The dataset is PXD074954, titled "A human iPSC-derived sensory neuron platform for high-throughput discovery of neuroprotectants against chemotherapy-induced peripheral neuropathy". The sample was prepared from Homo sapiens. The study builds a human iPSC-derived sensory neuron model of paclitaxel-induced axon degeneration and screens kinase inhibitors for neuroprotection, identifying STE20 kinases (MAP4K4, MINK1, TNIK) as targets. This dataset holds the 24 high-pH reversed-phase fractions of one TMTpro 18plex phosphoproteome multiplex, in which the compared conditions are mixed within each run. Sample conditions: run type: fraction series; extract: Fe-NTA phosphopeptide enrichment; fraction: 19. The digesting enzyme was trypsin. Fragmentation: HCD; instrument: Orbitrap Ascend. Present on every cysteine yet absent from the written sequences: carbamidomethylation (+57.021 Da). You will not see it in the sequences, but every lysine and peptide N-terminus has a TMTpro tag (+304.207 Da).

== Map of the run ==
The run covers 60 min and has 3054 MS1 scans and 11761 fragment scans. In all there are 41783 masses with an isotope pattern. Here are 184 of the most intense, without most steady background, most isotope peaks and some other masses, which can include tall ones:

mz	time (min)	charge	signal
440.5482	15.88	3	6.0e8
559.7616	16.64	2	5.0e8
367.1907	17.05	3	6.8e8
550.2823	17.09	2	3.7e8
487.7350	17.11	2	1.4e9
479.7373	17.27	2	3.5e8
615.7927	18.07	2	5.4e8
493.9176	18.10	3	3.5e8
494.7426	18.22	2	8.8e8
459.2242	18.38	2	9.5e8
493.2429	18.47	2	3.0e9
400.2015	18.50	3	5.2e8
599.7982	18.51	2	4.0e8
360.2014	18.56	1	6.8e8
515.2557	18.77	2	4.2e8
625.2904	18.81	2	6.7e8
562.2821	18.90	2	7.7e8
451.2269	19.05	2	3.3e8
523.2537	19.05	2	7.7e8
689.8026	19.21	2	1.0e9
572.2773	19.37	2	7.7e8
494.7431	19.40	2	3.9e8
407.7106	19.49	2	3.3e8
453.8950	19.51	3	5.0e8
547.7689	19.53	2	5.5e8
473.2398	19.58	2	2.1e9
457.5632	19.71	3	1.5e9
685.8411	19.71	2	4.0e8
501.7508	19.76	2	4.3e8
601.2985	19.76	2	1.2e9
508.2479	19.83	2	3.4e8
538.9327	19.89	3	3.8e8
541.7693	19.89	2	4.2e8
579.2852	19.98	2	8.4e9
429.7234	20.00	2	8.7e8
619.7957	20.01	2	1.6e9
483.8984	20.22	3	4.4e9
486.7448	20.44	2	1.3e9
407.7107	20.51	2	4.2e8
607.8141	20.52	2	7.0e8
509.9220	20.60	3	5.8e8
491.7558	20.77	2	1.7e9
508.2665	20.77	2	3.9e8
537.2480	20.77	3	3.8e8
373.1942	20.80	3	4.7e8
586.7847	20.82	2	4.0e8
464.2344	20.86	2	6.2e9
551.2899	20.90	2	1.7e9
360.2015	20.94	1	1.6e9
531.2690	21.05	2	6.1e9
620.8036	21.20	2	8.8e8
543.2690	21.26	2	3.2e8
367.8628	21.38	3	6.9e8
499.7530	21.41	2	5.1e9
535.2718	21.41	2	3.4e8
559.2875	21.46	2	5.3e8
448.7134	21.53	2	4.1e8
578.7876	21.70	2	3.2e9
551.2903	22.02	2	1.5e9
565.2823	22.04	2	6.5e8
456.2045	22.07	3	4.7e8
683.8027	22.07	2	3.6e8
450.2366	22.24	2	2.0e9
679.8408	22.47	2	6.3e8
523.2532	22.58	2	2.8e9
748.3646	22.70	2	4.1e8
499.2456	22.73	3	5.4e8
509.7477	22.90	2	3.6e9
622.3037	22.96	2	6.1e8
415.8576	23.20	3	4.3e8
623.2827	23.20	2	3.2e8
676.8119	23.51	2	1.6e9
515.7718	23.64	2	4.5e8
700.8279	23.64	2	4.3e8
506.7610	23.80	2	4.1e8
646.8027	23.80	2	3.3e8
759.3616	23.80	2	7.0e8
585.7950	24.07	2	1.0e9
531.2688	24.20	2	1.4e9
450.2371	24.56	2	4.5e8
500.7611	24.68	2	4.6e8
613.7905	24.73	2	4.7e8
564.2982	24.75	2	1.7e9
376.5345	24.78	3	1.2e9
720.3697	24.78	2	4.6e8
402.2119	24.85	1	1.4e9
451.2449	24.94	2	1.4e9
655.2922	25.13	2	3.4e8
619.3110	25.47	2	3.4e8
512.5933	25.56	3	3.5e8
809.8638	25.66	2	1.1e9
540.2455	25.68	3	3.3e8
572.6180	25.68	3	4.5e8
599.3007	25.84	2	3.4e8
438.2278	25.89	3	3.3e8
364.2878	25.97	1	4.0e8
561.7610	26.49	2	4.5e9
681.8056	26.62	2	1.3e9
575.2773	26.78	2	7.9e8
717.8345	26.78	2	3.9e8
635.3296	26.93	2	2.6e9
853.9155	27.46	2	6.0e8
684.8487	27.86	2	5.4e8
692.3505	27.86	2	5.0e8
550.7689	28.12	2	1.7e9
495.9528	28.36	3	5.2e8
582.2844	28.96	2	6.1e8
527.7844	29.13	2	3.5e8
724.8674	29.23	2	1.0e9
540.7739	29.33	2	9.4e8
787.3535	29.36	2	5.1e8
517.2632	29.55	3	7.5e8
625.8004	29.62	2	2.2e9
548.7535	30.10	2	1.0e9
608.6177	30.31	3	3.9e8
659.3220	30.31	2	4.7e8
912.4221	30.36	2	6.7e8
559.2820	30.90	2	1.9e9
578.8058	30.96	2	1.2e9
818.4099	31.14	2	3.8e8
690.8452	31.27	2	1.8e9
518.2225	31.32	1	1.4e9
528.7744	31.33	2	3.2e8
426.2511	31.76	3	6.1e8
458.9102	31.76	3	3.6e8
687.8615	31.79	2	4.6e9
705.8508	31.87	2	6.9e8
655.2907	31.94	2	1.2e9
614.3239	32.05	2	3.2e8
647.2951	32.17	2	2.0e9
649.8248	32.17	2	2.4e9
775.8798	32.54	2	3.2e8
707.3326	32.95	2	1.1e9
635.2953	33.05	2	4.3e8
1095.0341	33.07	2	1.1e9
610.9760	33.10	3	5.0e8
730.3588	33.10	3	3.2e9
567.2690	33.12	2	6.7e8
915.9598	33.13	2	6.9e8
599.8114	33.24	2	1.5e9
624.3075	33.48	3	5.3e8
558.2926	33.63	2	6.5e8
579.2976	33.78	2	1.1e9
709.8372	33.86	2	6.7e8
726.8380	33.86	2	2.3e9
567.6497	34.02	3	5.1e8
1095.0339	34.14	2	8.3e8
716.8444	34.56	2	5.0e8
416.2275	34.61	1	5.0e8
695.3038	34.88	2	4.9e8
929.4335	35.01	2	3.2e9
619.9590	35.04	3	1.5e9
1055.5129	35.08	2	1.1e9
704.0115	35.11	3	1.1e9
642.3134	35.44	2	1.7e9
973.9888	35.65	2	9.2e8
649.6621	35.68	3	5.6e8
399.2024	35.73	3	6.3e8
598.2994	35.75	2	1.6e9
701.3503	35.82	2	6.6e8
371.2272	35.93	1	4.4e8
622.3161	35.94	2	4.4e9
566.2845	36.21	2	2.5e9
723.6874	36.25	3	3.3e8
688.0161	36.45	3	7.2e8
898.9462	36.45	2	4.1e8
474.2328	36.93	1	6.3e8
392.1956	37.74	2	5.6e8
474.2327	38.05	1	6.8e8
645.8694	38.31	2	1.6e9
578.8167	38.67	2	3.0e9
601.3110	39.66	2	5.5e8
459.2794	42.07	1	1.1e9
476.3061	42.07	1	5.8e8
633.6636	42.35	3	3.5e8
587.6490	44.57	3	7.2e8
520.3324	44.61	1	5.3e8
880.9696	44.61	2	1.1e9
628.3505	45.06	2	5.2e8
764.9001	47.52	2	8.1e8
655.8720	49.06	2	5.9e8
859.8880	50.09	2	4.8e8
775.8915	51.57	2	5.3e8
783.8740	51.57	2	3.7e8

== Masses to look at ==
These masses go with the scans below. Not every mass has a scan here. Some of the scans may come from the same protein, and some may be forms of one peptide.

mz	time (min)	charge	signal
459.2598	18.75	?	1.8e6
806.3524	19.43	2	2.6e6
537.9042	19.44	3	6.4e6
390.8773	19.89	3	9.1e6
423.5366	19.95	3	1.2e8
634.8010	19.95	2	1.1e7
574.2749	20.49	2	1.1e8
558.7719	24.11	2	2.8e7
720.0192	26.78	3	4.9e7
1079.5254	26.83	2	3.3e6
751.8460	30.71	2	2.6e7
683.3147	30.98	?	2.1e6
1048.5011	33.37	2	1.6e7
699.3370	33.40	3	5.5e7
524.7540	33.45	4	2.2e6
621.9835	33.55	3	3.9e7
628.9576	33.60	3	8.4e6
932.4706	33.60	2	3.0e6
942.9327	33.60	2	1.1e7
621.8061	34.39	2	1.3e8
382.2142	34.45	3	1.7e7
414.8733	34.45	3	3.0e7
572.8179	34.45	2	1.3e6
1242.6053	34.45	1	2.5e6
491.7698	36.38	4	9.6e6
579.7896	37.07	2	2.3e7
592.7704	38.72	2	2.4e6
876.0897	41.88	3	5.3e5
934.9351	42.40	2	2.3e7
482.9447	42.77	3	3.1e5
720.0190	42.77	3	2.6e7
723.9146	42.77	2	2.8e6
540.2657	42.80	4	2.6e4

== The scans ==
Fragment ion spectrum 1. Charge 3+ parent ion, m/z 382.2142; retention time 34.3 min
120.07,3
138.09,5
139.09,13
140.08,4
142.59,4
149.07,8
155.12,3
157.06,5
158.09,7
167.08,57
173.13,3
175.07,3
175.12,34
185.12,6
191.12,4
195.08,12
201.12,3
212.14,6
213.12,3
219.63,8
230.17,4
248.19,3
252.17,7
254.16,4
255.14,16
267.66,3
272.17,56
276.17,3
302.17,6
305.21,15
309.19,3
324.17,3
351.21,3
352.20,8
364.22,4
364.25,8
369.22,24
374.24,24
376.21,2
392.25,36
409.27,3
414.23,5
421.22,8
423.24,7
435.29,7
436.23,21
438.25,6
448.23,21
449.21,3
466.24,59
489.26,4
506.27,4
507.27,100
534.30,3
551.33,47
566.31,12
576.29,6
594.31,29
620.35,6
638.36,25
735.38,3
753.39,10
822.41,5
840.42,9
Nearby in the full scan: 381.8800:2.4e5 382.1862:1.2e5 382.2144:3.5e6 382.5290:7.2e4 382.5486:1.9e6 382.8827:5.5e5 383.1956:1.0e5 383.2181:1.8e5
Explained peaks: 139.09 [S[-18.0106]P-CO internal], 149.07 [S[-18.0106]P-H2O internal], 158.09 [y1-NH3], 167.08 [S[-18.0106]P internal], 173.13 [SL-CO internal], 175.12 [y1], 185.12 [y3++], 201.12 [SL internal], 219.63 [y4++], 254.16 [y2-H2O], 255.14 [y2-NH3], 267.66 [y5-NH3++], 272.17 [y2], 276.17 [y5++], 305.21 [cleaved tag], 351.21 [y3-H2O], 352.20 [y3-NH3], 364.25 [a1], 369.22 [y3], 376.21 [p-H2O+++], 392.25 [b1], 421.22 [y4-NH3], 438.25 [y4], 489.26 [b2-H2O], 507.27 [b2], 534.30 [y5-NH3], 551.33 [y5], 566.31 [a3], 576.29 [b3-H2O], 594.31 [b3], 620.35 [y6-H2O], 638.36 [y6], 735.38 [y7-H2O], 753.39 [y7]
Likeliest peptide: SDSLS[-18.0106]PPR (probable)
From: LIM and calponin homology domains-containing protein 1 (LIMCH1, Q9UPQ0)

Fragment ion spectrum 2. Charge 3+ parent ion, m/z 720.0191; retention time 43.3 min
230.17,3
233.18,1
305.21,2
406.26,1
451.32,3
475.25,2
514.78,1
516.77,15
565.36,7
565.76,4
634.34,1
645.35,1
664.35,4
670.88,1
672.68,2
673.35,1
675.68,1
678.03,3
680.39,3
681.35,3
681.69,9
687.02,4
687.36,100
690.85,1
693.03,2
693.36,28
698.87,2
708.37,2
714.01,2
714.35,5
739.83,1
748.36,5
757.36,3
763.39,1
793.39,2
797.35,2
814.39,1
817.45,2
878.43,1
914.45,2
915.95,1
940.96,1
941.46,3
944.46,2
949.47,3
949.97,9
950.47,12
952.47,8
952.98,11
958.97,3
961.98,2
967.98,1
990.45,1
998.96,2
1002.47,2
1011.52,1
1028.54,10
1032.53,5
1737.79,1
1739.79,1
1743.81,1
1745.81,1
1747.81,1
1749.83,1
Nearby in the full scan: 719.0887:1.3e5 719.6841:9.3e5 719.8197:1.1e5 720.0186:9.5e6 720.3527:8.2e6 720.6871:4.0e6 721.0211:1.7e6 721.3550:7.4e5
Explained peaks: 305.21 [cleaved tag], 406.26 [b1], 451.32 [y1], 475.25 [b5++], 514.78 [y7++], 516.77 [b6-H3PO4++], 565.36 [y3], 565.76 [b6++], 634.34 [y9-H3PO4++], 664.35 [b3], 680.39 [y4], 687.36 [p-H3PO4+++], 690.85 [b9-H3PO4++], 698.87 [y10-H3PO4++], 714.01 [p-H2O+++], 714.35 [p-NH3+++], 739.83 [b9++], 748.36 [b10-H3PO4++], 763.39 [y11-H3PO4++], 793.39 [b4], 797.35 [b10++], 817.45 [y5], 1011.52 [y7-NH3], 1028.54 [y7], 1032.53 [b6-H3PO4]
Likeliest peptide: TEEERT[+79.9663]PNHDGGK (secure)
From: Neural cell adhesion molecule 1 (NCAM1, P13591)

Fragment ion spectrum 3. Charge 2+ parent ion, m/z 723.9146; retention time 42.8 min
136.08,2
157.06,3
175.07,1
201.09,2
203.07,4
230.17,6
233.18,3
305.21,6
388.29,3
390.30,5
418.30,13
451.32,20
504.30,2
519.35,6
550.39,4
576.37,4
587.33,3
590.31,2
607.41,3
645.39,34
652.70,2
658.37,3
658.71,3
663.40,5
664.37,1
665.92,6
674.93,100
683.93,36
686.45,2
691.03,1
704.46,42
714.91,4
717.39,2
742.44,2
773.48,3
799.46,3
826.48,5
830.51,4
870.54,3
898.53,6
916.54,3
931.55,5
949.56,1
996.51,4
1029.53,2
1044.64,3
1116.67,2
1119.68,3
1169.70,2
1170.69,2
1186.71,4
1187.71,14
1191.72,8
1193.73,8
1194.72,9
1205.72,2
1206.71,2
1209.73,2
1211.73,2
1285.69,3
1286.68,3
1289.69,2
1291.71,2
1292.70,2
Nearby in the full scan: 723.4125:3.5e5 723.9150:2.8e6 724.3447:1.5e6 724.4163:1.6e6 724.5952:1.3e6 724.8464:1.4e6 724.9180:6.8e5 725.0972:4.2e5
Explained peaks: 305.21 [cleaved tag], 390.30 [a1], 418.30 [b1], 451.32 [y1], 519.35 [b2], 550.39 [y2], 576.37 [b3], 607.41 [y3], 645.39 [b4-H3PO4], 674.93 [p-H3PO4++], 686.45 [y4-H2O], 704.46 [y4], 714.91 [p-H2O++], 742.44 [b5-H3PO4], 773.48 [y5-H3PO4], 799.46 [b6-H3PO4], 830.51 [y6-H3PO4], 898.53 [b7-H3PO4], 931.55 [y7-H3PO4], 996.51 [b7], 1029.53 [y7]
Likeliest peptide: LTGS[+79.9663]PGVK (secure)
From: HEAT repeat-containing protein 5A (HEATR5A, Q86XA9)

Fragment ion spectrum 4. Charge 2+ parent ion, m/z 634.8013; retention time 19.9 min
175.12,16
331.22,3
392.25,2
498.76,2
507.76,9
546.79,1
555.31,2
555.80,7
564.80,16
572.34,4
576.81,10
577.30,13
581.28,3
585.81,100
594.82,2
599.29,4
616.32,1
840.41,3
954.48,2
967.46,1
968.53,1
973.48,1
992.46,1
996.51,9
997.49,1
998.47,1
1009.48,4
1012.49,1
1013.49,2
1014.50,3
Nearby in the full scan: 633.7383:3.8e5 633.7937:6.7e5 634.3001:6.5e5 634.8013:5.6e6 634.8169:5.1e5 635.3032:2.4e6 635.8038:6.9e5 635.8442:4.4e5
Explained peaks: 175.12 [y1], 331.22 [y2], 392.25 [b1], 498.76 [b6-H3PO4++], 555.31 [b2], 585.81 [p-H3PO4++], 616.32 [y5-H3PO4], 840.41 [b5-H3PO4], 996.51 [b6-H3PO4]
Likeliest peptide: SYS[+79.9663]SERR (uncertain); alternatively SYSS[+79.9663]ERR (uncertain)
The doubt is over which residue is modified.
From: SR-related and CTD-associated factor 8 (SCAF8, Q9UPN6)

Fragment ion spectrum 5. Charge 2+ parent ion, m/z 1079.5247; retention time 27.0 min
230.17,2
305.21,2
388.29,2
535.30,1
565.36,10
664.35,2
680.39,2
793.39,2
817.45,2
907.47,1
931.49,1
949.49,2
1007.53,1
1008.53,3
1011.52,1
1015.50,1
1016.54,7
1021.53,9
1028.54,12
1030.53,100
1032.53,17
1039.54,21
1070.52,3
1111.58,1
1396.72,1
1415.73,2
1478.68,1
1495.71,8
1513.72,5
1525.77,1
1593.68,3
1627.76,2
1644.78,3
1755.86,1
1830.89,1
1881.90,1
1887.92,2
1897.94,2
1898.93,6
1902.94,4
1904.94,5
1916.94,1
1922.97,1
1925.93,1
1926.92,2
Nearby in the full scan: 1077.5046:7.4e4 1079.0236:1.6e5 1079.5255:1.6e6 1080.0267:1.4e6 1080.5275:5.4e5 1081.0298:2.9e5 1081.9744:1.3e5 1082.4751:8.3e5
The same neutral mass as scan 2, in a different charge state, but 16 min earlier. Shared peaks include scan 2's b3, b4, y3, y4, y5 and y7.
Explained peaks: 305.21 [cleaved tag], 535.30 [b2], 565.36 [y3], 664.35 [b3], 680.39 [y4], 793.39 [b4], 817.45 [y5], 931.49 [y6], 949.49 [b5], 1011.52 [y7-NH3], 1028.54 [y7], 1030.53 [p-H3PO4++], 1032.53 [b6-H3PO4], 1070.52 [p-H2O++], 1111.58 [y8-H3PO4], 1396.72 [y10-H3PO4], 1495.71 [b10-H3PO4], 1525.77 [y11-H3PO4], 1593.68 [b10]
Likeliest peptide: TEEERT[+79.9663]PNHDGGK (secure)
From: Neural cell adhesion molecule 1 (NCAM1, P13591)

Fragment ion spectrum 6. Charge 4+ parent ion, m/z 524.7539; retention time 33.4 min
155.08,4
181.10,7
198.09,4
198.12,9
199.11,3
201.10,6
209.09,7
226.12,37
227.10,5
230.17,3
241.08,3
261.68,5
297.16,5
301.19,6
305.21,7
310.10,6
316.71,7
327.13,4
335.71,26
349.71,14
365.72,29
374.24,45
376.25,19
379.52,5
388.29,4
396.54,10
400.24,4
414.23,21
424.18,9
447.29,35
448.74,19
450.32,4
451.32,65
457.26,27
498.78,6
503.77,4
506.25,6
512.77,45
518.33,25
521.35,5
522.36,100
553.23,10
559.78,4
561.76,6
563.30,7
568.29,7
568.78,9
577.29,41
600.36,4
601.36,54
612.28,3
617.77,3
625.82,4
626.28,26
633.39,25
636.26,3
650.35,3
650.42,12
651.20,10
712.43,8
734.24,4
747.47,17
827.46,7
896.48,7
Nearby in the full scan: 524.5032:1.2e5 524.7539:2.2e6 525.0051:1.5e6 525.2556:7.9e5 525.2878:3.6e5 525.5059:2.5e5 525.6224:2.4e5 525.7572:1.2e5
Explained peaks: 198.12 [PQ-CO internal], 199.11 [PE-CO internal], 209.09 [PE-H2O internal], 226.12 [PQ internal], 227.10 [PE internal], 261.68 [y2++], 297.16 [PQA internal], 305.21 [cleaved tag], 365.72 [y4-NH3++], 374.24 [y4++], 376.25 [b1], 447.29 [b2], 451.32 [y1], 518.33 [b3], 522.36 [y2], 601.36 [b4-H3PO4], 633.39 [y3-NH3], 650.35 [y9-H3PO4++], 650.42 [y3], 651.20 [PES[+79.9663]QE internal], 747.47 [y4], 827.46 [b6-H3PO4]
Likeliest peptide: AAAT[+79.9663]PES[+79.9663]QEPQAK (secure)
From: MARCKS-related protein (MARCKSL1, P49006)

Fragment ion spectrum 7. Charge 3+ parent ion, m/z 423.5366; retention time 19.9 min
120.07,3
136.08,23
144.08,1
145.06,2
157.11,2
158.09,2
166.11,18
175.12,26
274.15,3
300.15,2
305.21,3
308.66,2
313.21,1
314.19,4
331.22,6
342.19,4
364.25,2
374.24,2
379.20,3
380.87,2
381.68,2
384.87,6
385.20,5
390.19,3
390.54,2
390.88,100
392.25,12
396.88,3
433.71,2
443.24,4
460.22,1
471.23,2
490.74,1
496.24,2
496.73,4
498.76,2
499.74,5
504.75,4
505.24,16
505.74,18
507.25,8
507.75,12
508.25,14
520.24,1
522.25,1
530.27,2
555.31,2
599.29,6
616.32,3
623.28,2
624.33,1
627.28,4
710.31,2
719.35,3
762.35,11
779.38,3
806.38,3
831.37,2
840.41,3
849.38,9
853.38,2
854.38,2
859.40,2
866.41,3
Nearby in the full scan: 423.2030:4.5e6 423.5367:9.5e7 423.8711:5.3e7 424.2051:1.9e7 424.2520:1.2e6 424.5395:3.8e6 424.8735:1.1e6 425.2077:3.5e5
Explained peaks: 136.08 [imm(Y)], 157.11 [y1-H2O], 158.09 [y1-NH3], 166.11 [y2++], 175.12 [y1], 274.15 [y4++], 305.21 [cleaved tag], 308.66 [y5-H3PO4++], 313.21 [y2-H2O], 314.19 [y2-NH3], 331.22 [y2], 364.25 [a1], 390.19 [y6-H3PO4++], 390.88 [p-H3PO4+++], 392.25 [b1], 443.24 [y3-NH3], 498.76 [b6-H3PO4++], 530.27 [y4-NH3], 555.31 [b2], 616.32 [y5-H3PO4], 624.33 [b3-H3PO4], 779.38 [y6-H3PO4], 840.41 [b5-H3PO4]
Likeliest peptide: SYS[+79.9663]SERR (secure)
From: SR-related and CTD-associated factor 8 (SCAF8, Q9UPN6)

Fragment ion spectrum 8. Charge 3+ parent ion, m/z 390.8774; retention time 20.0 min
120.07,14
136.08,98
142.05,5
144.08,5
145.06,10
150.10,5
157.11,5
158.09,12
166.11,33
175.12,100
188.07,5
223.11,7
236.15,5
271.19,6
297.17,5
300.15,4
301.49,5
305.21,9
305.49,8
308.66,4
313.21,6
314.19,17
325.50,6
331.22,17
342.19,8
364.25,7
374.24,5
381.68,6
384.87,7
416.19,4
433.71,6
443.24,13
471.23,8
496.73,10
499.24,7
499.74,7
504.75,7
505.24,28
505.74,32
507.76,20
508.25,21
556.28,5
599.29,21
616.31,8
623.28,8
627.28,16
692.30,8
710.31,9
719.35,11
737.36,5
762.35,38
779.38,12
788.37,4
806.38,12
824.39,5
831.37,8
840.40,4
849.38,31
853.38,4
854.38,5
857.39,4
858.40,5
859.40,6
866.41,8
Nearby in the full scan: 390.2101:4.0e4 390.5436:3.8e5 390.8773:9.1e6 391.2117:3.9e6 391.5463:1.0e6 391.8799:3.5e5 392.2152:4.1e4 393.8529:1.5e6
Explained peaks: 136.08 [imm(Y)], 157.11 [y1-H2O], 158.09 [y1-NH3], 166.11 [y2++], 175.12 [y1], 300.15 [y5-NH3++], 305.21 [cleaved tag], 308.66 [y5++], 313.21 [y2-H2O], 314.19 [y2-NH3], 331.22 [y2], 364.25 [a1], 381.68 [y6-NH3++], 384.87 [p-H2O+++], 443.24 [y3-NH3], 599.29 [y5-NH3], 616.31 [y5], 762.35 [y6-NH3], 779.38 [y6], 840.40 [b5]
Likeliest peptide: SYS[-18.0106]SERR (uncertain); alternatively SYSS[-18.0106]ERR (uncertain)
The doubt is over which residue is modified.
From: SR-related and CTD-associated factor 8 (SCAF8, Q9UPN6)

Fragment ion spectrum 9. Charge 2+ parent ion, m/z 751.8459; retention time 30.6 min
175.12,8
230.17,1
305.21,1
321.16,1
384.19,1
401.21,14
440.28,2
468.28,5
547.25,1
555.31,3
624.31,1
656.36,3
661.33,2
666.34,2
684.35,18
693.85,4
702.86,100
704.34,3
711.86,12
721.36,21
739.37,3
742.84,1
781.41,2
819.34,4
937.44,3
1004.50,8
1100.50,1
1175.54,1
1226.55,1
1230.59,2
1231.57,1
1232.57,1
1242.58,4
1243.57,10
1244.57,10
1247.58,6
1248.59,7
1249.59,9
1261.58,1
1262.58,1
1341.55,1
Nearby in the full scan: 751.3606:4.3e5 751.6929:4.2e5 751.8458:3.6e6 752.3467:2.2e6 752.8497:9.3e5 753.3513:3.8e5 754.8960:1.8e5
Explained peaks: 175.12 [y1], 305.21 [cleaved tag], 384.19 [y3-NH3], 401.21 [y3], 440.28 [a1], 468.28 [b1], 555.31 [b2], 624.31 [y6-H3PO4], 656.36 [a3], 666.34 [b3-H2O], 684.35 [b3], 702.86 [p-H3PO4++], 721.36 [y7-H3PO4], 742.84 [p-H2O++], 781.41 [b4], 819.34 [y7], 937.44 [y9-H3PO4], 1004.50 [b7-H3PO4], 1230.59 [b9-H3PO4]
Likeliest peptide: YSEPPGS[+79.9663]PER (secure)
From: Cullin-9 (CUL9, Q8IWT3)

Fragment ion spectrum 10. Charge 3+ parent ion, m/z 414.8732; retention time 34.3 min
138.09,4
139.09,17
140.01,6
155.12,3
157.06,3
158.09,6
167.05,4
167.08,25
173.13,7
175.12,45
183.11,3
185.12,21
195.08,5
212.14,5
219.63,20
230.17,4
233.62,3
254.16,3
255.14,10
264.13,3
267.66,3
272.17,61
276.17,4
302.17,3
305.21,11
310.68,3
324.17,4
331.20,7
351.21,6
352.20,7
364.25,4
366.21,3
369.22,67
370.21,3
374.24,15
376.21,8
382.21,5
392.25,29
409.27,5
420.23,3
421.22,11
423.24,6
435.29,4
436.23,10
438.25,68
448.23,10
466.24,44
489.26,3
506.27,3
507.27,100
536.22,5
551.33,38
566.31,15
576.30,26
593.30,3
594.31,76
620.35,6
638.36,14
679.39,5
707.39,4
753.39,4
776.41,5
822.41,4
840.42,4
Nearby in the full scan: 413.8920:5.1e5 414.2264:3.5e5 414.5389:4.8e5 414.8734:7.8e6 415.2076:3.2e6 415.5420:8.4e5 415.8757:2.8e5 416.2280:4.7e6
Against scan 1, the neutral mass is about 97.98 Da heavier. The peaks in common include scan 1's b1, b2, b3, y1, y2, y3 and y3++. Moved by the same mass: that scan's y4 to 536.22.
Explained peaks: 158.09 [y1-NH3], 175.12 [y1], 185.12 [y3++], 219.63 [y4-H3PO4++], 254.16 [y2-H2O], 255.14 [y2-NH3], 272.17 [y2], 276.17 [y5-H3PO4++], 305.21 [cleaved tag], 351.21 [y3-H2O], 352.20 [y3-NH3], 364.25 [a1], 369.22 [y3], 382.21 [p-H3PO4+++], 392.25 [b1], 438.25 [y4-H3PO4], 489.26 [b2-H2O], 507.27 [b2], 536.22 [y4], 551.33 [y5-H3PO4], 566.31 [a3], 576.30 [b3-H2O], 594.31 [b3], 638.36 [y6-H3PO4], 679.39 [a4], 707.39 [b4], 753.39 [y7-H3PO4], 776.41 [b5-H3PO4]
Likeliest peptide: SDSLS[+79.9663]PPR (secure)
From: LIM and calponin homology domains-containing protein 1 (LIMCH1, Q9UPQ0)

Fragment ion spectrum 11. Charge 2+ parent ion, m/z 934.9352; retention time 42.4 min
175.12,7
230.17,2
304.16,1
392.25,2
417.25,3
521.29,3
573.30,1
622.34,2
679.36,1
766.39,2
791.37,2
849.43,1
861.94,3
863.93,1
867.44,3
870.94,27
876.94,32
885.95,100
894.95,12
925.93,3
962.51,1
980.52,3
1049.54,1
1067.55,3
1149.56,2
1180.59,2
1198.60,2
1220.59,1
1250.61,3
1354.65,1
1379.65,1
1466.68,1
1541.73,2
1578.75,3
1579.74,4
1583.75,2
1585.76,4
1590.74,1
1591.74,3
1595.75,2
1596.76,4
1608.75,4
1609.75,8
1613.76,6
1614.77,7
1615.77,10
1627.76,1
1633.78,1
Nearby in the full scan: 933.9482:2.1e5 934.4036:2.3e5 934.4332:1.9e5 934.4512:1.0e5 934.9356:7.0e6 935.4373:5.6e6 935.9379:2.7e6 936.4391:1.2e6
Explained peaks: 175.12 [y1], 304.16 [y2], 392.25 [b1], 417.25 [y3], 521.29 [b2], 573.30 [y5-H3PO4], 622.34 [b3], 679.36 [b4], 766.39 [b5], 791.37 [y7-H3PO4], 849.43 [b6-H2O], 867.44 [b6], 885.95 [p-H3PO4++], 925.93 [p-H2O++], 962.51 [b7-H2O], 980.52 [b7], 1049.54 [b8-H2O], 1067.55 [b8], 1149.56 [y11-H3PO4], 1180.59 [b9-H2O], 1198.60 [b9], 1250.61 [y12-H3PO4], 1354.65 [b11-H3PO4], 1379.65 [y13-H3PO4]
Likeliest peptide: SETGSTISMSS[+79.9663]LER (uncertain); alternatively SETGSTISMS[+79.9663]SLER (uncertain)
The doubt is over which residue is modified.
From: Adhesion G protein-coupled receptor B3 (ADGRB3, O60242)

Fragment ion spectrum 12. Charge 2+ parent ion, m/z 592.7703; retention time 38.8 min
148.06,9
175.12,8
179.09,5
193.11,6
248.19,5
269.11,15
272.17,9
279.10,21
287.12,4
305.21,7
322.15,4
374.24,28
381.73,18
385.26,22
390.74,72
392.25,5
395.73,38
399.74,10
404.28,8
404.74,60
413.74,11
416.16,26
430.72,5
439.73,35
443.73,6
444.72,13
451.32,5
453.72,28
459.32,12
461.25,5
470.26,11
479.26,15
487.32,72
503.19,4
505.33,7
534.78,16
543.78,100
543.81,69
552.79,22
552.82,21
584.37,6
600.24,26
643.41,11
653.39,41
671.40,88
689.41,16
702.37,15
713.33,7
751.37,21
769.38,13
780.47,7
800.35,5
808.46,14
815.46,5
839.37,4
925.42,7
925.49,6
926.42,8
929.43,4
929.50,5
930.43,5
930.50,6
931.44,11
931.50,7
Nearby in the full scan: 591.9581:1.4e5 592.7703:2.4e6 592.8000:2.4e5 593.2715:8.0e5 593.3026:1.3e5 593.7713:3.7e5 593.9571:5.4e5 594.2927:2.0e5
Explained peaks: 148.06 [y1], 269.11 [HM internal], 279.10 [y2], 305.21 [cleaved tag], 322.15 [PSH internal], 404.74 [b5-H3PO4++], 416.16 [y3], 444.72 [b5-H2O++], 453.72 [b5++], 470.26 [b6-H3PO4++], 487.32 [b2-H3PO4], 503.19 [y4], 543.78 [p-H3PO4++], 584.37 [b3-H3PO4], 600.24 [y5], 671.40 [b4-H3PO4], 713.33 [y6], 751.37 [b4-H2O], 769.38 [b4], 808.46 [b5-H3PO4]
Likeliest peptide: S[+79.9663]LPSHME (secure)
From: Intermembrane lipid transfer protein VPS13D (VPS13D, Q5THJ4)

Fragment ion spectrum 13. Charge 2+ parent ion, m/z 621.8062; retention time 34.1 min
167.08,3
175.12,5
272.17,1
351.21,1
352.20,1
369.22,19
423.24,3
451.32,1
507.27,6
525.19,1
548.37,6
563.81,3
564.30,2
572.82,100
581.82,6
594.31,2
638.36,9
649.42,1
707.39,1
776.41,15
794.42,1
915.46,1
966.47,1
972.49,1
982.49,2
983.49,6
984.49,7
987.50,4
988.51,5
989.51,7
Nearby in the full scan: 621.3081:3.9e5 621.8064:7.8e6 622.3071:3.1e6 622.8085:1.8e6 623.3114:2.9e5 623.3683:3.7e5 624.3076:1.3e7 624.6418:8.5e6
The same neutral mass as scan 10, in a different charge state and at about the same time. Shared peaks include scan 10's b2, b3, b4, y1, y2 and y3.
Explained peaks: 175.12 [y1], 272.17 [y2], 351.21 [y3-H2O], 352.20 [y3-NH3], 369.22 [y3], 507.27 [b2], 572.82 [p-H3PO4++], 594.31 [b3], 638.36 [y6-H3PO4], 707.39 [b4], 776.41 [b5-H3PO4]
Likeliest peptide: SDSLS[+79.9663]PPR (secure)
From: LIM and calponin homology domains-containing protein 1 (LIMCH1, Q9UPQ0)

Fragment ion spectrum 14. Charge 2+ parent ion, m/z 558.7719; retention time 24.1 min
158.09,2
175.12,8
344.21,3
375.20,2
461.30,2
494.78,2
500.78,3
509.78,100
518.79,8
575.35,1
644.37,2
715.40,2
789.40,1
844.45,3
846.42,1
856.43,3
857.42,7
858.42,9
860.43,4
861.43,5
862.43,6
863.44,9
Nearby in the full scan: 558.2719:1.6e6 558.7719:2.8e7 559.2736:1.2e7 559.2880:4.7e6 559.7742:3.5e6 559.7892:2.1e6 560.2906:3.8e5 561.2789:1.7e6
Explained peaks: 158.09 [y1-NH3], 175.12 [y1], 375.20 [y3], 461.30 [b2], 509.78 [p-H3PO4++], 575.35 [b4], 644.37 [b5-H3PO4], 715.40 [b6-H3PO4], 844.45 [b7-H3PO4]
Likeliest peptide: GVGGS[+79.9663]AER (secure)
From: Leucine-rich repeat and fibronectin type-III domain-containing protein 4 (LRFN4, Q6PJG9)

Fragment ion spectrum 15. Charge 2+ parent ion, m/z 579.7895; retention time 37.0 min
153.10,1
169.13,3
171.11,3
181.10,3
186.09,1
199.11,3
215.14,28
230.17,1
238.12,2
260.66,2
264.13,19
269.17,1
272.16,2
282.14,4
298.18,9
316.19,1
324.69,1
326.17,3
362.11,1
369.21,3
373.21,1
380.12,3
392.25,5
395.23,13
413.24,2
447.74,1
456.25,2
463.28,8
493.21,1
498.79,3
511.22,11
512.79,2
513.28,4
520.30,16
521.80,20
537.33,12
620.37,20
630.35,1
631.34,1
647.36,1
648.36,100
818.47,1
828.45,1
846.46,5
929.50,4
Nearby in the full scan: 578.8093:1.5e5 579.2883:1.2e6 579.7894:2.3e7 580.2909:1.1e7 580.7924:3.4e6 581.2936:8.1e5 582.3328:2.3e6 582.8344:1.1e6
Explained peaks: 171.11 [PT-CO internal], 181.10 [PT-H2O internal], 186.09 [GQ internal], 199.11 [PT internal], 215.14 [y2-H3PO4], 316.19 [y3-H3PO4], 362.11 [PTT[+79.9663]-H2O internal], 380.12 [PTT[+79.9663] internal], 392.25 [b1], 413.24 [y4-H3PO4], 463.28 [b2], 493.21 [y4-H2O], 511.22 [y4], 520.30 [b3], 620.37 [a4], 630.35 [b4-H2O], 631.34 [b4-NH3], 648.36 [b4], 818.47 [a6], 828.45 [b6-H2O], 846.46 [b6], 929.50 [b7-H3PO4]
Likeliest peptide: SAGQPTT[+79.9663]L (secure)
From: LIM and calponin homology domains-containing protein 1 (LIMCH1, Q9UPQ0)

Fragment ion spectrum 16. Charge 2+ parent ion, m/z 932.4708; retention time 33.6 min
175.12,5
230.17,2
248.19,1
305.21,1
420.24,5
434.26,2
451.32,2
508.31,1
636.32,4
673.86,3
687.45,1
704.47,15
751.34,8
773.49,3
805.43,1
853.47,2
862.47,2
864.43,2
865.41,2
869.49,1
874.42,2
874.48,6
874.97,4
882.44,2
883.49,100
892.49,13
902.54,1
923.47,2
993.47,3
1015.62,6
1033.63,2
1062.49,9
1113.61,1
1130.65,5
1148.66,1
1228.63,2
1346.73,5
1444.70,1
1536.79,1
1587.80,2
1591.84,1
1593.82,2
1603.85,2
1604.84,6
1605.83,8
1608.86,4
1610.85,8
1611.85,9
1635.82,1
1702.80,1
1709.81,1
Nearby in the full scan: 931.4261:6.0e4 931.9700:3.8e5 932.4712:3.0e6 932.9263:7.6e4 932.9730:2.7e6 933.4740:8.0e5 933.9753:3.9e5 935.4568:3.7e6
Explained peaks: 175.12 [y1], 305.21 [cleaved tag], 420.24 [b1], 508.31 [y6-H3PO4++], 636.32 [b3], 673.86 [y9-H3PO4++], 687.45 [y3-NH3], 704.47 [y3], 751.34 [b4], 773.49 [y4-H3PO4], 853.47 [y4-H2O], 864.43 [b5], 883.49 [p-H3PO4++], 902.54 [y5-H3PO4], 923.47 [p-H2O++], 993.47 [b6], 1015.62 [y6-H3PO4], 1062.49 [b7-H3PO4], 1113.61 [y6], 1130.65 [y7-H3PO4], 1228.63 [y7], 1346.73 [y9-H3PO4], 1444.70 [y9], 1591.84 [b9-H3PO4]
Likeliest peptide: DTDDIES[+79.9663]PKR (secure)
From: LIM and calponin homology domains-containing protein 1 (LIMCH1, Q9UPQ0)

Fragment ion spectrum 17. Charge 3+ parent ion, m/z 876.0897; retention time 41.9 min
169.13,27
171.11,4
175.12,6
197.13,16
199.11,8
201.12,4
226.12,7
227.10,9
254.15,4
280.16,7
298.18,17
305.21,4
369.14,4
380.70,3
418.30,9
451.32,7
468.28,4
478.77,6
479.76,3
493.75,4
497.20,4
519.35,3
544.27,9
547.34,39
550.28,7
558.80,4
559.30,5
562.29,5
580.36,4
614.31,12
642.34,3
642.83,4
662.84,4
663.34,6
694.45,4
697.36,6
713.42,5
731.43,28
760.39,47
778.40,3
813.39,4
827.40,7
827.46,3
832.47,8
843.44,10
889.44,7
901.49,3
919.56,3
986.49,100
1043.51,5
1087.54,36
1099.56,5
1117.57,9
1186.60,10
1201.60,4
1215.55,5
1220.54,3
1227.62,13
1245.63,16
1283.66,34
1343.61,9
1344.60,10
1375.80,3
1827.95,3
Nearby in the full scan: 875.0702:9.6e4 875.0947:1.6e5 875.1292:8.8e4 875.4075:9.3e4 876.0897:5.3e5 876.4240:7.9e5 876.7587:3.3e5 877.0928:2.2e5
Explained peaks: 169.13 [PV-CO internal], 171.11 [TP-CO internal], 175.12 [y1], 197.13 [PV internal], 199.11 [TP internal], 201.12 [VT internal], 226.12 [QP internal], 227.10 [EP internal], 280.16 [PVT-H2O internal], 298.18 [PVT internal], 305.21 [cleaved tag], 380.70 [y7++], 418.30 [b1], 493.75 [y9++], 519.35 [a2], 544.27 [y10++], 547.34 [b2], 562.29 [y5], 642.34 [y12++], 642.83 [y12++ iso1], 663.34 [y6], 697.36 [y13-H2O++], 713.42 [b4-H2O], 731.43 [b4], 760.39 [y7], 832.47 [b5], 843.44 [p-H3PO4+++], 889.44 [y8], 901.49 [b6-H3PO4], 986.49 [y9], 1087.54 [y10], 1117.57 [b8-H3PO4], 1186.60 [y11], 1215.55 [b8], 1245.63 [b9-H3PO4], 1283.66 [y12], 1343.61 [b9], 1344.60 [b9 iso1]
Likeliest peptide: LEPSTS[+79.9663]TDQPVTPEPTSQATR (favoured); alternatively LEPSTST[+79.9663]DQPVTPEPTSQATR (outside chance)
The doubt is over which residue is modified.
From: Mediator of DNA damage checkpoint protein 1 (MDC1, Q14676)

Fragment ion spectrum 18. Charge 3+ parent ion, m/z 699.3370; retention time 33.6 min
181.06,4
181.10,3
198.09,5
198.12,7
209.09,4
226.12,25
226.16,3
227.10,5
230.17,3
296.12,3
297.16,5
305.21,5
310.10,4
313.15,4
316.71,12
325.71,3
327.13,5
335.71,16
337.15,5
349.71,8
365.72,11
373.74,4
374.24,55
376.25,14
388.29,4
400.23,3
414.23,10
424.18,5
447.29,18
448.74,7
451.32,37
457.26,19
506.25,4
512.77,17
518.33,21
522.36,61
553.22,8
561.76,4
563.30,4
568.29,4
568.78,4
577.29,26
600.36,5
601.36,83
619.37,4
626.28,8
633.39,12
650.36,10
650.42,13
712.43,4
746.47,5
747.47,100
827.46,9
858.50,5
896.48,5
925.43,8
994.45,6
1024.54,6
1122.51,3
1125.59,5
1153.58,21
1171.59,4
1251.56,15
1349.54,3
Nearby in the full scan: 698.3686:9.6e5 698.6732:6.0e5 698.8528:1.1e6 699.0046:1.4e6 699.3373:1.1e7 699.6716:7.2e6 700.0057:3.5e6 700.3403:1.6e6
The same neutral mass as scan 6, at another charge and at about the same time. Recurring here: that scan's b1, b2, b3, y1, y2, y3, y4 and y4++.
Explained peaks: 198.12 [PQ-CO internal], 209.09 [PE-H2O internal], 226.12 [PQ internal], 226.16 [y1++], 227.10 [PE internal], 297.16 [PQA internal], 305.21 [cleaved tag], 325.71 [y3++], 365.72 [y4-NH3++], 374.24 [y4++], 376.25 [b1], 447.29 [b2], 451.32 [y1], 518.33 [b3], 522.36 [y2], 601.36 [b4-H3PO4], 633.39 [y3-NH3], 650.42 [y3], 747.47 [y4], 827.46 [b6-H3PO4], 858.50 [y5-H2O], 925.43 [b6], 994.45 [b7-H3PO4], 1122.51 [b8-H3PO4], 1251.56 [b9-H3PO4], 1349.54 [b9]
Likeliest peptide: AAAT[+79.9663]PES[+79.9663]QEPQAK (secure)
From: MARCKS-related protein (MARCKSL1, P49006)

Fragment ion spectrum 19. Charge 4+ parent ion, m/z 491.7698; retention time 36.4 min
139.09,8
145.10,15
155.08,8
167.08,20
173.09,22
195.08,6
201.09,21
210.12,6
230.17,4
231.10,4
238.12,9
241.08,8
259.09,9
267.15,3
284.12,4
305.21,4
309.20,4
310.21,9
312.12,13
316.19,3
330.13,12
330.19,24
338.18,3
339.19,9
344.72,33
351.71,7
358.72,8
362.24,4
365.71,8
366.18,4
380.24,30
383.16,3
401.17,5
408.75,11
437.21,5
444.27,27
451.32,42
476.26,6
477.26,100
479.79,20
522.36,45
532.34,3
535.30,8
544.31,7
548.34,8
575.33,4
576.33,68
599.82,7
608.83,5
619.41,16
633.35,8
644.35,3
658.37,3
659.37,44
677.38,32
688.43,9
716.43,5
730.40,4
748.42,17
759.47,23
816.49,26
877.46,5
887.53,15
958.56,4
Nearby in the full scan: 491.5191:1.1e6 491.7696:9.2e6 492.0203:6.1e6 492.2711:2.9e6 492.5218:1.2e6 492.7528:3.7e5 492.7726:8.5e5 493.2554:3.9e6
Explained peaks: 139.09 [S[-18.0106]P-CO internal], 145.10 [TA-CO internal], 155.08 [TA-H2O internal], 167.08 [S[-18.0106]P internal], 173.09 [TA internal], 201.09 [AE internal], 231.10 [EE-CO internal], 238.12 [AS[-18.0106]P internal], 241.08 [EE-H2O internal], 259.09 [EE internal], 305.21 [cleaved tag], 310.21 [y3++], 312.12 [AEE-H2O internal], 330.13 [AEE internal], 344.72 [y4++], 362.24 [b1], 380.24 [y5++], 401.17 [AEEA internal], 408.75 [y6++], 444.27 [y7++], 451.32 [y1], 477.26 [b2], 479.79 [y8++], 522.36 [y2], 535.30 [y9-H2O++], 544.31 [y9++], 548.34 [a3], 576.33 [b3], 599.82 [y10-H2O++], 608.83 [y10++], 619.41 [y3], 644.35 [y11++], 659.37 [b4-H2O], 677.38 [b4], 688.43 [y4], 730.40 [b5-H2O], 748.42 [b5], 759.47 [y5], 816.49 [y6], 877.46 [b6], 887.53 [y7], 958.56 [y8]
Likeliest peptide: GDVTAEEAAGAS[-18.0106]PAK (probable)
From: MARCKS-related protein (MARCKSL1, P49006)

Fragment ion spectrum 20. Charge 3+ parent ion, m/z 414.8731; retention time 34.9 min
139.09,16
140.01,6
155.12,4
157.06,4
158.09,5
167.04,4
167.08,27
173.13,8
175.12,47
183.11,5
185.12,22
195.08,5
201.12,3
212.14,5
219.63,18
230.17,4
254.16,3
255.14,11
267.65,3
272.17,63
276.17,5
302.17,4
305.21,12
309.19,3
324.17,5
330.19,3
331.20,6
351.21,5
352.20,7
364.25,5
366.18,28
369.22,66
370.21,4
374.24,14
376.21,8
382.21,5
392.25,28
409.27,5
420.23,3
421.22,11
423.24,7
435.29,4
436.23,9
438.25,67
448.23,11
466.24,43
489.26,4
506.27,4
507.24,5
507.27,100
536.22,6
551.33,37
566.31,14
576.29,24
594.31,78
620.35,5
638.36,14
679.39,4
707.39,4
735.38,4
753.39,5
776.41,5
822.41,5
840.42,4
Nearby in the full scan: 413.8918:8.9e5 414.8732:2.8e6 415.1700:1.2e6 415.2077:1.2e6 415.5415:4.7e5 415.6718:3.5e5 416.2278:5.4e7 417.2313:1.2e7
The same precursor as scan 10. Shared peaks include that scan's b2, b3, b4, y1, y2, y3, y3++ and y4.
Explained peaks: 158.09 [y1-NH3], 173.13 [SL-CO internal], 175.12 [y1], 183.11 [SL-H2O internal], 185.12 [y3++], 201.12 [SL internal], 219.63 [y4-H3PO4++], 254.16 [y2-H2O], 255.14 [y2-NH3], 272.17 [y2], 276.17 [y5-H3PO4++], 305.21 [cleaved tag], 351.21 [y3-H2O], 352.20 [y3-NH3], 364.25 [a1], 369.22 [y3], 382.21 [p-H3PO4+++], 392.25 [b1], 438.25 [y4-H3PO4], 489.26 [b2-H2O], 507.27 [b2], 536.22 [y4], 551.33 [y5-H3PO4], 566.31 [a3], 576.29 [b3-H2O], 594.31 [b3], 638.36 [y6-H3PO4], 679.39 [a4], 707.39 [b4], 753.39 [y7-H3PO4], 776.41 [b5-H3PO4]
Likeliest peptide: SDSLS[+79.9663]PPR (secure)
From: LIM and calponin homology domains-containing protein 1 (LIMCH1, Q9UPQ0)

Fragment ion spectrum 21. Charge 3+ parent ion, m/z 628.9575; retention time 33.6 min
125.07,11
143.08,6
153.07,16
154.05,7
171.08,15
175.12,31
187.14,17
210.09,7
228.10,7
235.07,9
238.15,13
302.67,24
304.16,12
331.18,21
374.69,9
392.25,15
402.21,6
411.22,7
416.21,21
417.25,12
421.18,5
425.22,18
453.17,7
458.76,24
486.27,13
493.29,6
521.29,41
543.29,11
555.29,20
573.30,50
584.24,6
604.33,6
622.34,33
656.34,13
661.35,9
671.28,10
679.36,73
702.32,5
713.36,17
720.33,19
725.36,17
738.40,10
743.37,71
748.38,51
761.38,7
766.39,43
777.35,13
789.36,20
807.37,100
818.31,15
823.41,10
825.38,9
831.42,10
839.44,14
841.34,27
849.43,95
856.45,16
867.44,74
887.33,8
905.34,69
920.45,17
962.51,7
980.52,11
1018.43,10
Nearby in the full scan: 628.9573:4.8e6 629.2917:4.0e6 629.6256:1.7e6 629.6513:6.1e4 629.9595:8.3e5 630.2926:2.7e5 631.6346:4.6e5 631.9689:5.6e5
Explained peaks: 175.12 [y1], 235.07 [SM[+15.9949] internal], 304.16 [y2], 392.25 [b1], 417.25 [y3], 421.18 [y7-CH4SO++], 453.17 [y7++], 486.27 [y4-H3PO4], 493.29 [a2], 521.29 [b2], 573.30 [y5-H3PO4], 584.24 [y4], 604.33 [b3-H2O], 622.34 [b3], 661.35 [b4-H2O], 671.28 [y5], 679.36 [b4], 720.33 [y6-H3PO4], 738.40 [a5], 748.38 [b5-H2O], 766.39 [b5], 807.37 [y7-H3PO4], 818.31 [y6], 839.44 [a6], 841.34 [y7-CH4SO], 849.43 [b6-H2O], 867.44 [b6], 887.33 [y7-H2O], 905.34 [y7], 920.45 [y8-H3PO4], 962.51 [b7-H2O], 980.52 [b7], 1018.43 [y8]
Likeliest peptide: SETGSTISM[+15.9949]SS[+79.9663]LER (secure)
From: Adhesion G protein-coupled receptor B3 (ADGRB3, O60242)

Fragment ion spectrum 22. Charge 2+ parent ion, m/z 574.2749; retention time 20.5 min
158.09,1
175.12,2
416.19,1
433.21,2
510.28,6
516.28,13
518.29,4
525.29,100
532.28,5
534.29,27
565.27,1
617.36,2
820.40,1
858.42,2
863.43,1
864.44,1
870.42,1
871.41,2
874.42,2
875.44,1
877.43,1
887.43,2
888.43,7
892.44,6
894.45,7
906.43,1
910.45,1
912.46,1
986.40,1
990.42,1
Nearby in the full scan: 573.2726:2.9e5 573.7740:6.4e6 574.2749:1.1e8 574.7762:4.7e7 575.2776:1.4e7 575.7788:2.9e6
Explained peaks: 158.09 [y1-NH3], 175.12 [y1], 416.19 [y5-NH3], 433.21 [y5], 518.29 [b3-H3PO4], 525.29 [p-H3PO4++], 532.28 [y6], 565.27 [p-H2O++], 617.36 [b4-H3PO4], 875.44 [b8-H3PO4]
Likeliest peptide: GSS[+79.9663]VGGGSR (uncertain); alternatively GS[+79.9663]SVGGGSR (uncertain)
The doubt is over which residue is modified.
From: Mitogen-activated protein kinase kinase kinase 5 (MAP3K5, Q99683)

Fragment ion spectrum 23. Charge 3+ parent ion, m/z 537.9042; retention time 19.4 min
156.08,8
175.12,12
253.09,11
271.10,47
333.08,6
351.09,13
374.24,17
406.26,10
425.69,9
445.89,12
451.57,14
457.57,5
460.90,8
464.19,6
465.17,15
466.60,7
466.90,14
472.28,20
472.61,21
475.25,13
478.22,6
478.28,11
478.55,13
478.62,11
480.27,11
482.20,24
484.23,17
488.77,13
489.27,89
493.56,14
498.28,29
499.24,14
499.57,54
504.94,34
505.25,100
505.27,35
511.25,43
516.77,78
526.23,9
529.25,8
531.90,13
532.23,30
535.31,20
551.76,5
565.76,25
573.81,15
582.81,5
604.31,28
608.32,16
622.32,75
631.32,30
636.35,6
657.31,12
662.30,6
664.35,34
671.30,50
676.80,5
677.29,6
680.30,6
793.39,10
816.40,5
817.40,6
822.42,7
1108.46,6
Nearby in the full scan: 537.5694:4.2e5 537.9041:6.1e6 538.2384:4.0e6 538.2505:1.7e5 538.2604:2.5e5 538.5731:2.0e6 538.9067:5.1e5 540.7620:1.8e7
Compared with scan 5, the neutral mass is about 546.34 Da lighter. Shared peaks include that scan's b2, b3 and b4. Moved by the same mass: that scan's y5 to 271.10 (y2 here), y7 to 482.20 (y4 here).
Explained peaks: 253.09 [y2-H2O], 271.10 [y2], 406.26 [b1], 425.69 [y7-H3PO4++], 464.19 [y4-H2O], 465.17 [y4-NH3], 475.25 [b5++], 482.20 [y4], 505.25 [p-H3PO4+++], 516.77 [b6-H3PO4++], 531.90 [p-H2O+++], 532.23 [p-NH3+++], 535.31 [b2], 565.76 [b6++], 622.32 [b8-H3PO4++], 636.35 [a3], 662.30 [b8-H2O++], 664.35 [b3], 671.30 [b8++], 793.39 [b4], 1108.46 [y9-H3PO4]
Likeliest peptide: TEEERT[+79.9663]PNHD (secure)
From: Neural cell adhesion molecule 1 (NCAM1, P13591)

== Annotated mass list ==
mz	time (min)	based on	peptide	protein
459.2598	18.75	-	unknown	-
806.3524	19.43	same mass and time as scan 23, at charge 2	TEEERT[+79.9663]PNHD	NCAM1
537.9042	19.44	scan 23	TEEERT[+79.9663]PNHD	NCAM1
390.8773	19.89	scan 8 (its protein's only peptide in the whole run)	SYS[-18.0106]SERR (site uncertain)	SCAF8 (rests on one peptide)
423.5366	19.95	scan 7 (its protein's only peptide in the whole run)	SYS[+79.9663]SERR	SCAF8 (rests on one peptide)
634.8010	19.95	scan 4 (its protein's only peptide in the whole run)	SYS[+79.9663]SERR (site uncertain)	SCAF8 (rests on one peptide)
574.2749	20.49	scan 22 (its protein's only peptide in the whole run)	GSS[+79.9663]VGGGSR (site uncertain)	MAP3K5 (rests on one peptide)
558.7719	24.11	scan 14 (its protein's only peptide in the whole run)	GVGGS[+79.9663]AER	LRFN4 (rests on one peptide)
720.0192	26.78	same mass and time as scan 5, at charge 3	TEEERT[+79.9663]PNHDGGK	NCAM1
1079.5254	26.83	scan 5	TEEERT[+79.9663]PNHDGGK	NCAM1
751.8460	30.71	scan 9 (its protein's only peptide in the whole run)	YSEPPGS[+79.9663]PER	CUL9 (rests on one peptide)
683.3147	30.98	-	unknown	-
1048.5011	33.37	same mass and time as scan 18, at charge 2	AAAT[+79.9663]PES[+79.9663]QEPQAK	MARCKSL1
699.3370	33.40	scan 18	AAAT[+79.9663]PES[+79.9663]QEPQAK	MARCKSL1
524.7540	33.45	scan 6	AAAT[+79.9663]PES[+79.9663]QEPQAK	MARCKSL1
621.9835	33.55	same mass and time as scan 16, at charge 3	DTDDIES[+79.9663]PKR	LIMCH1
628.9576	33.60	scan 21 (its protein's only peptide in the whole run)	SETGSTISM[+15.9949]SS[+79.9663]LER	ADGRB3 (rests on one peptide)
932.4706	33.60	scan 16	DTDDIES[+79.9663]PKR	LIMCH1
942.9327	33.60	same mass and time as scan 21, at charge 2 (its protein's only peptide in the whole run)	SETGSTISM[+15.9949]SS[+79.9663]LER	ADGRB3 (rests on one peptide)
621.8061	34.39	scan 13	SDSLS[+79.9663]PPR	LIMCH1
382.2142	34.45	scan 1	SDSLS[-18.0106]PPR	LIMCH1
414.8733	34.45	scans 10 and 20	SDSLS[+79.9663]PPR	LIMCH1
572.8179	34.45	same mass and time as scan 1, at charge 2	SDSLS[-18.0106]PPR	LIMCH1
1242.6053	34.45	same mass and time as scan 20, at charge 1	SDSLS[+79.9663]PPR	LIMCH1
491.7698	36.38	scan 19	GDVTAEEAAGAS[-18.0106]PAK	MARCKSL1
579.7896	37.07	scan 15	SAGQPTT[+79.9663]L	LIMCH1
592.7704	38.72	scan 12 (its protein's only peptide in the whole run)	S[+79.9663]LPSHME	VPS13D (rests on one peptide)
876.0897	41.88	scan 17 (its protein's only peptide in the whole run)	LEPSTS[+79.9663]TDQPVTPEPTSQATR (site uncertain)	MDC1 (rests on one peptide)
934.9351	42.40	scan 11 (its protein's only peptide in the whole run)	SETGSTISMSS[+79.9663]LER (site uncertain)	ADGRB3 (rests on one peptide)
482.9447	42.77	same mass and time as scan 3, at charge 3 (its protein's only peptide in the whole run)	LTGS[+79.9663]PGVK	HEATR5A (rests on one peptide)
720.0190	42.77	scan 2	TEEERT[+79.9663]PNHDGGK	NCAM1
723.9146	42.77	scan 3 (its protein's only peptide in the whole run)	LTGS[+79.9663]PGVK	HEATR5A (rests on one peptide)
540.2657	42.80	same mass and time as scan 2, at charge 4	TEEERT[+79.9663]PNHDGGK	NCAM1

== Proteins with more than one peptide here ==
- Scans 1, 10, 13, 15, 16 and 20: 3 peptides of LIM and calponin homology domains-containing protein 1 (LIMCH1, Q9UPQ0). These scans cover residues 163-172, 188-195 and 1076-1083 of its 1083 residues.
- Scans 2, 5 and 23: 2 peptides of Neural cell adhesion molecule 1 (NCAM1, P13591). These scans cover residues 793-805 of its 858 residues.
- Scans 6, 18 and 19: 2 peptides of MARCKS-related protein (MARCKSL1, P49006). These scans cover residues 11-25 and 145-157 of its 195 residues.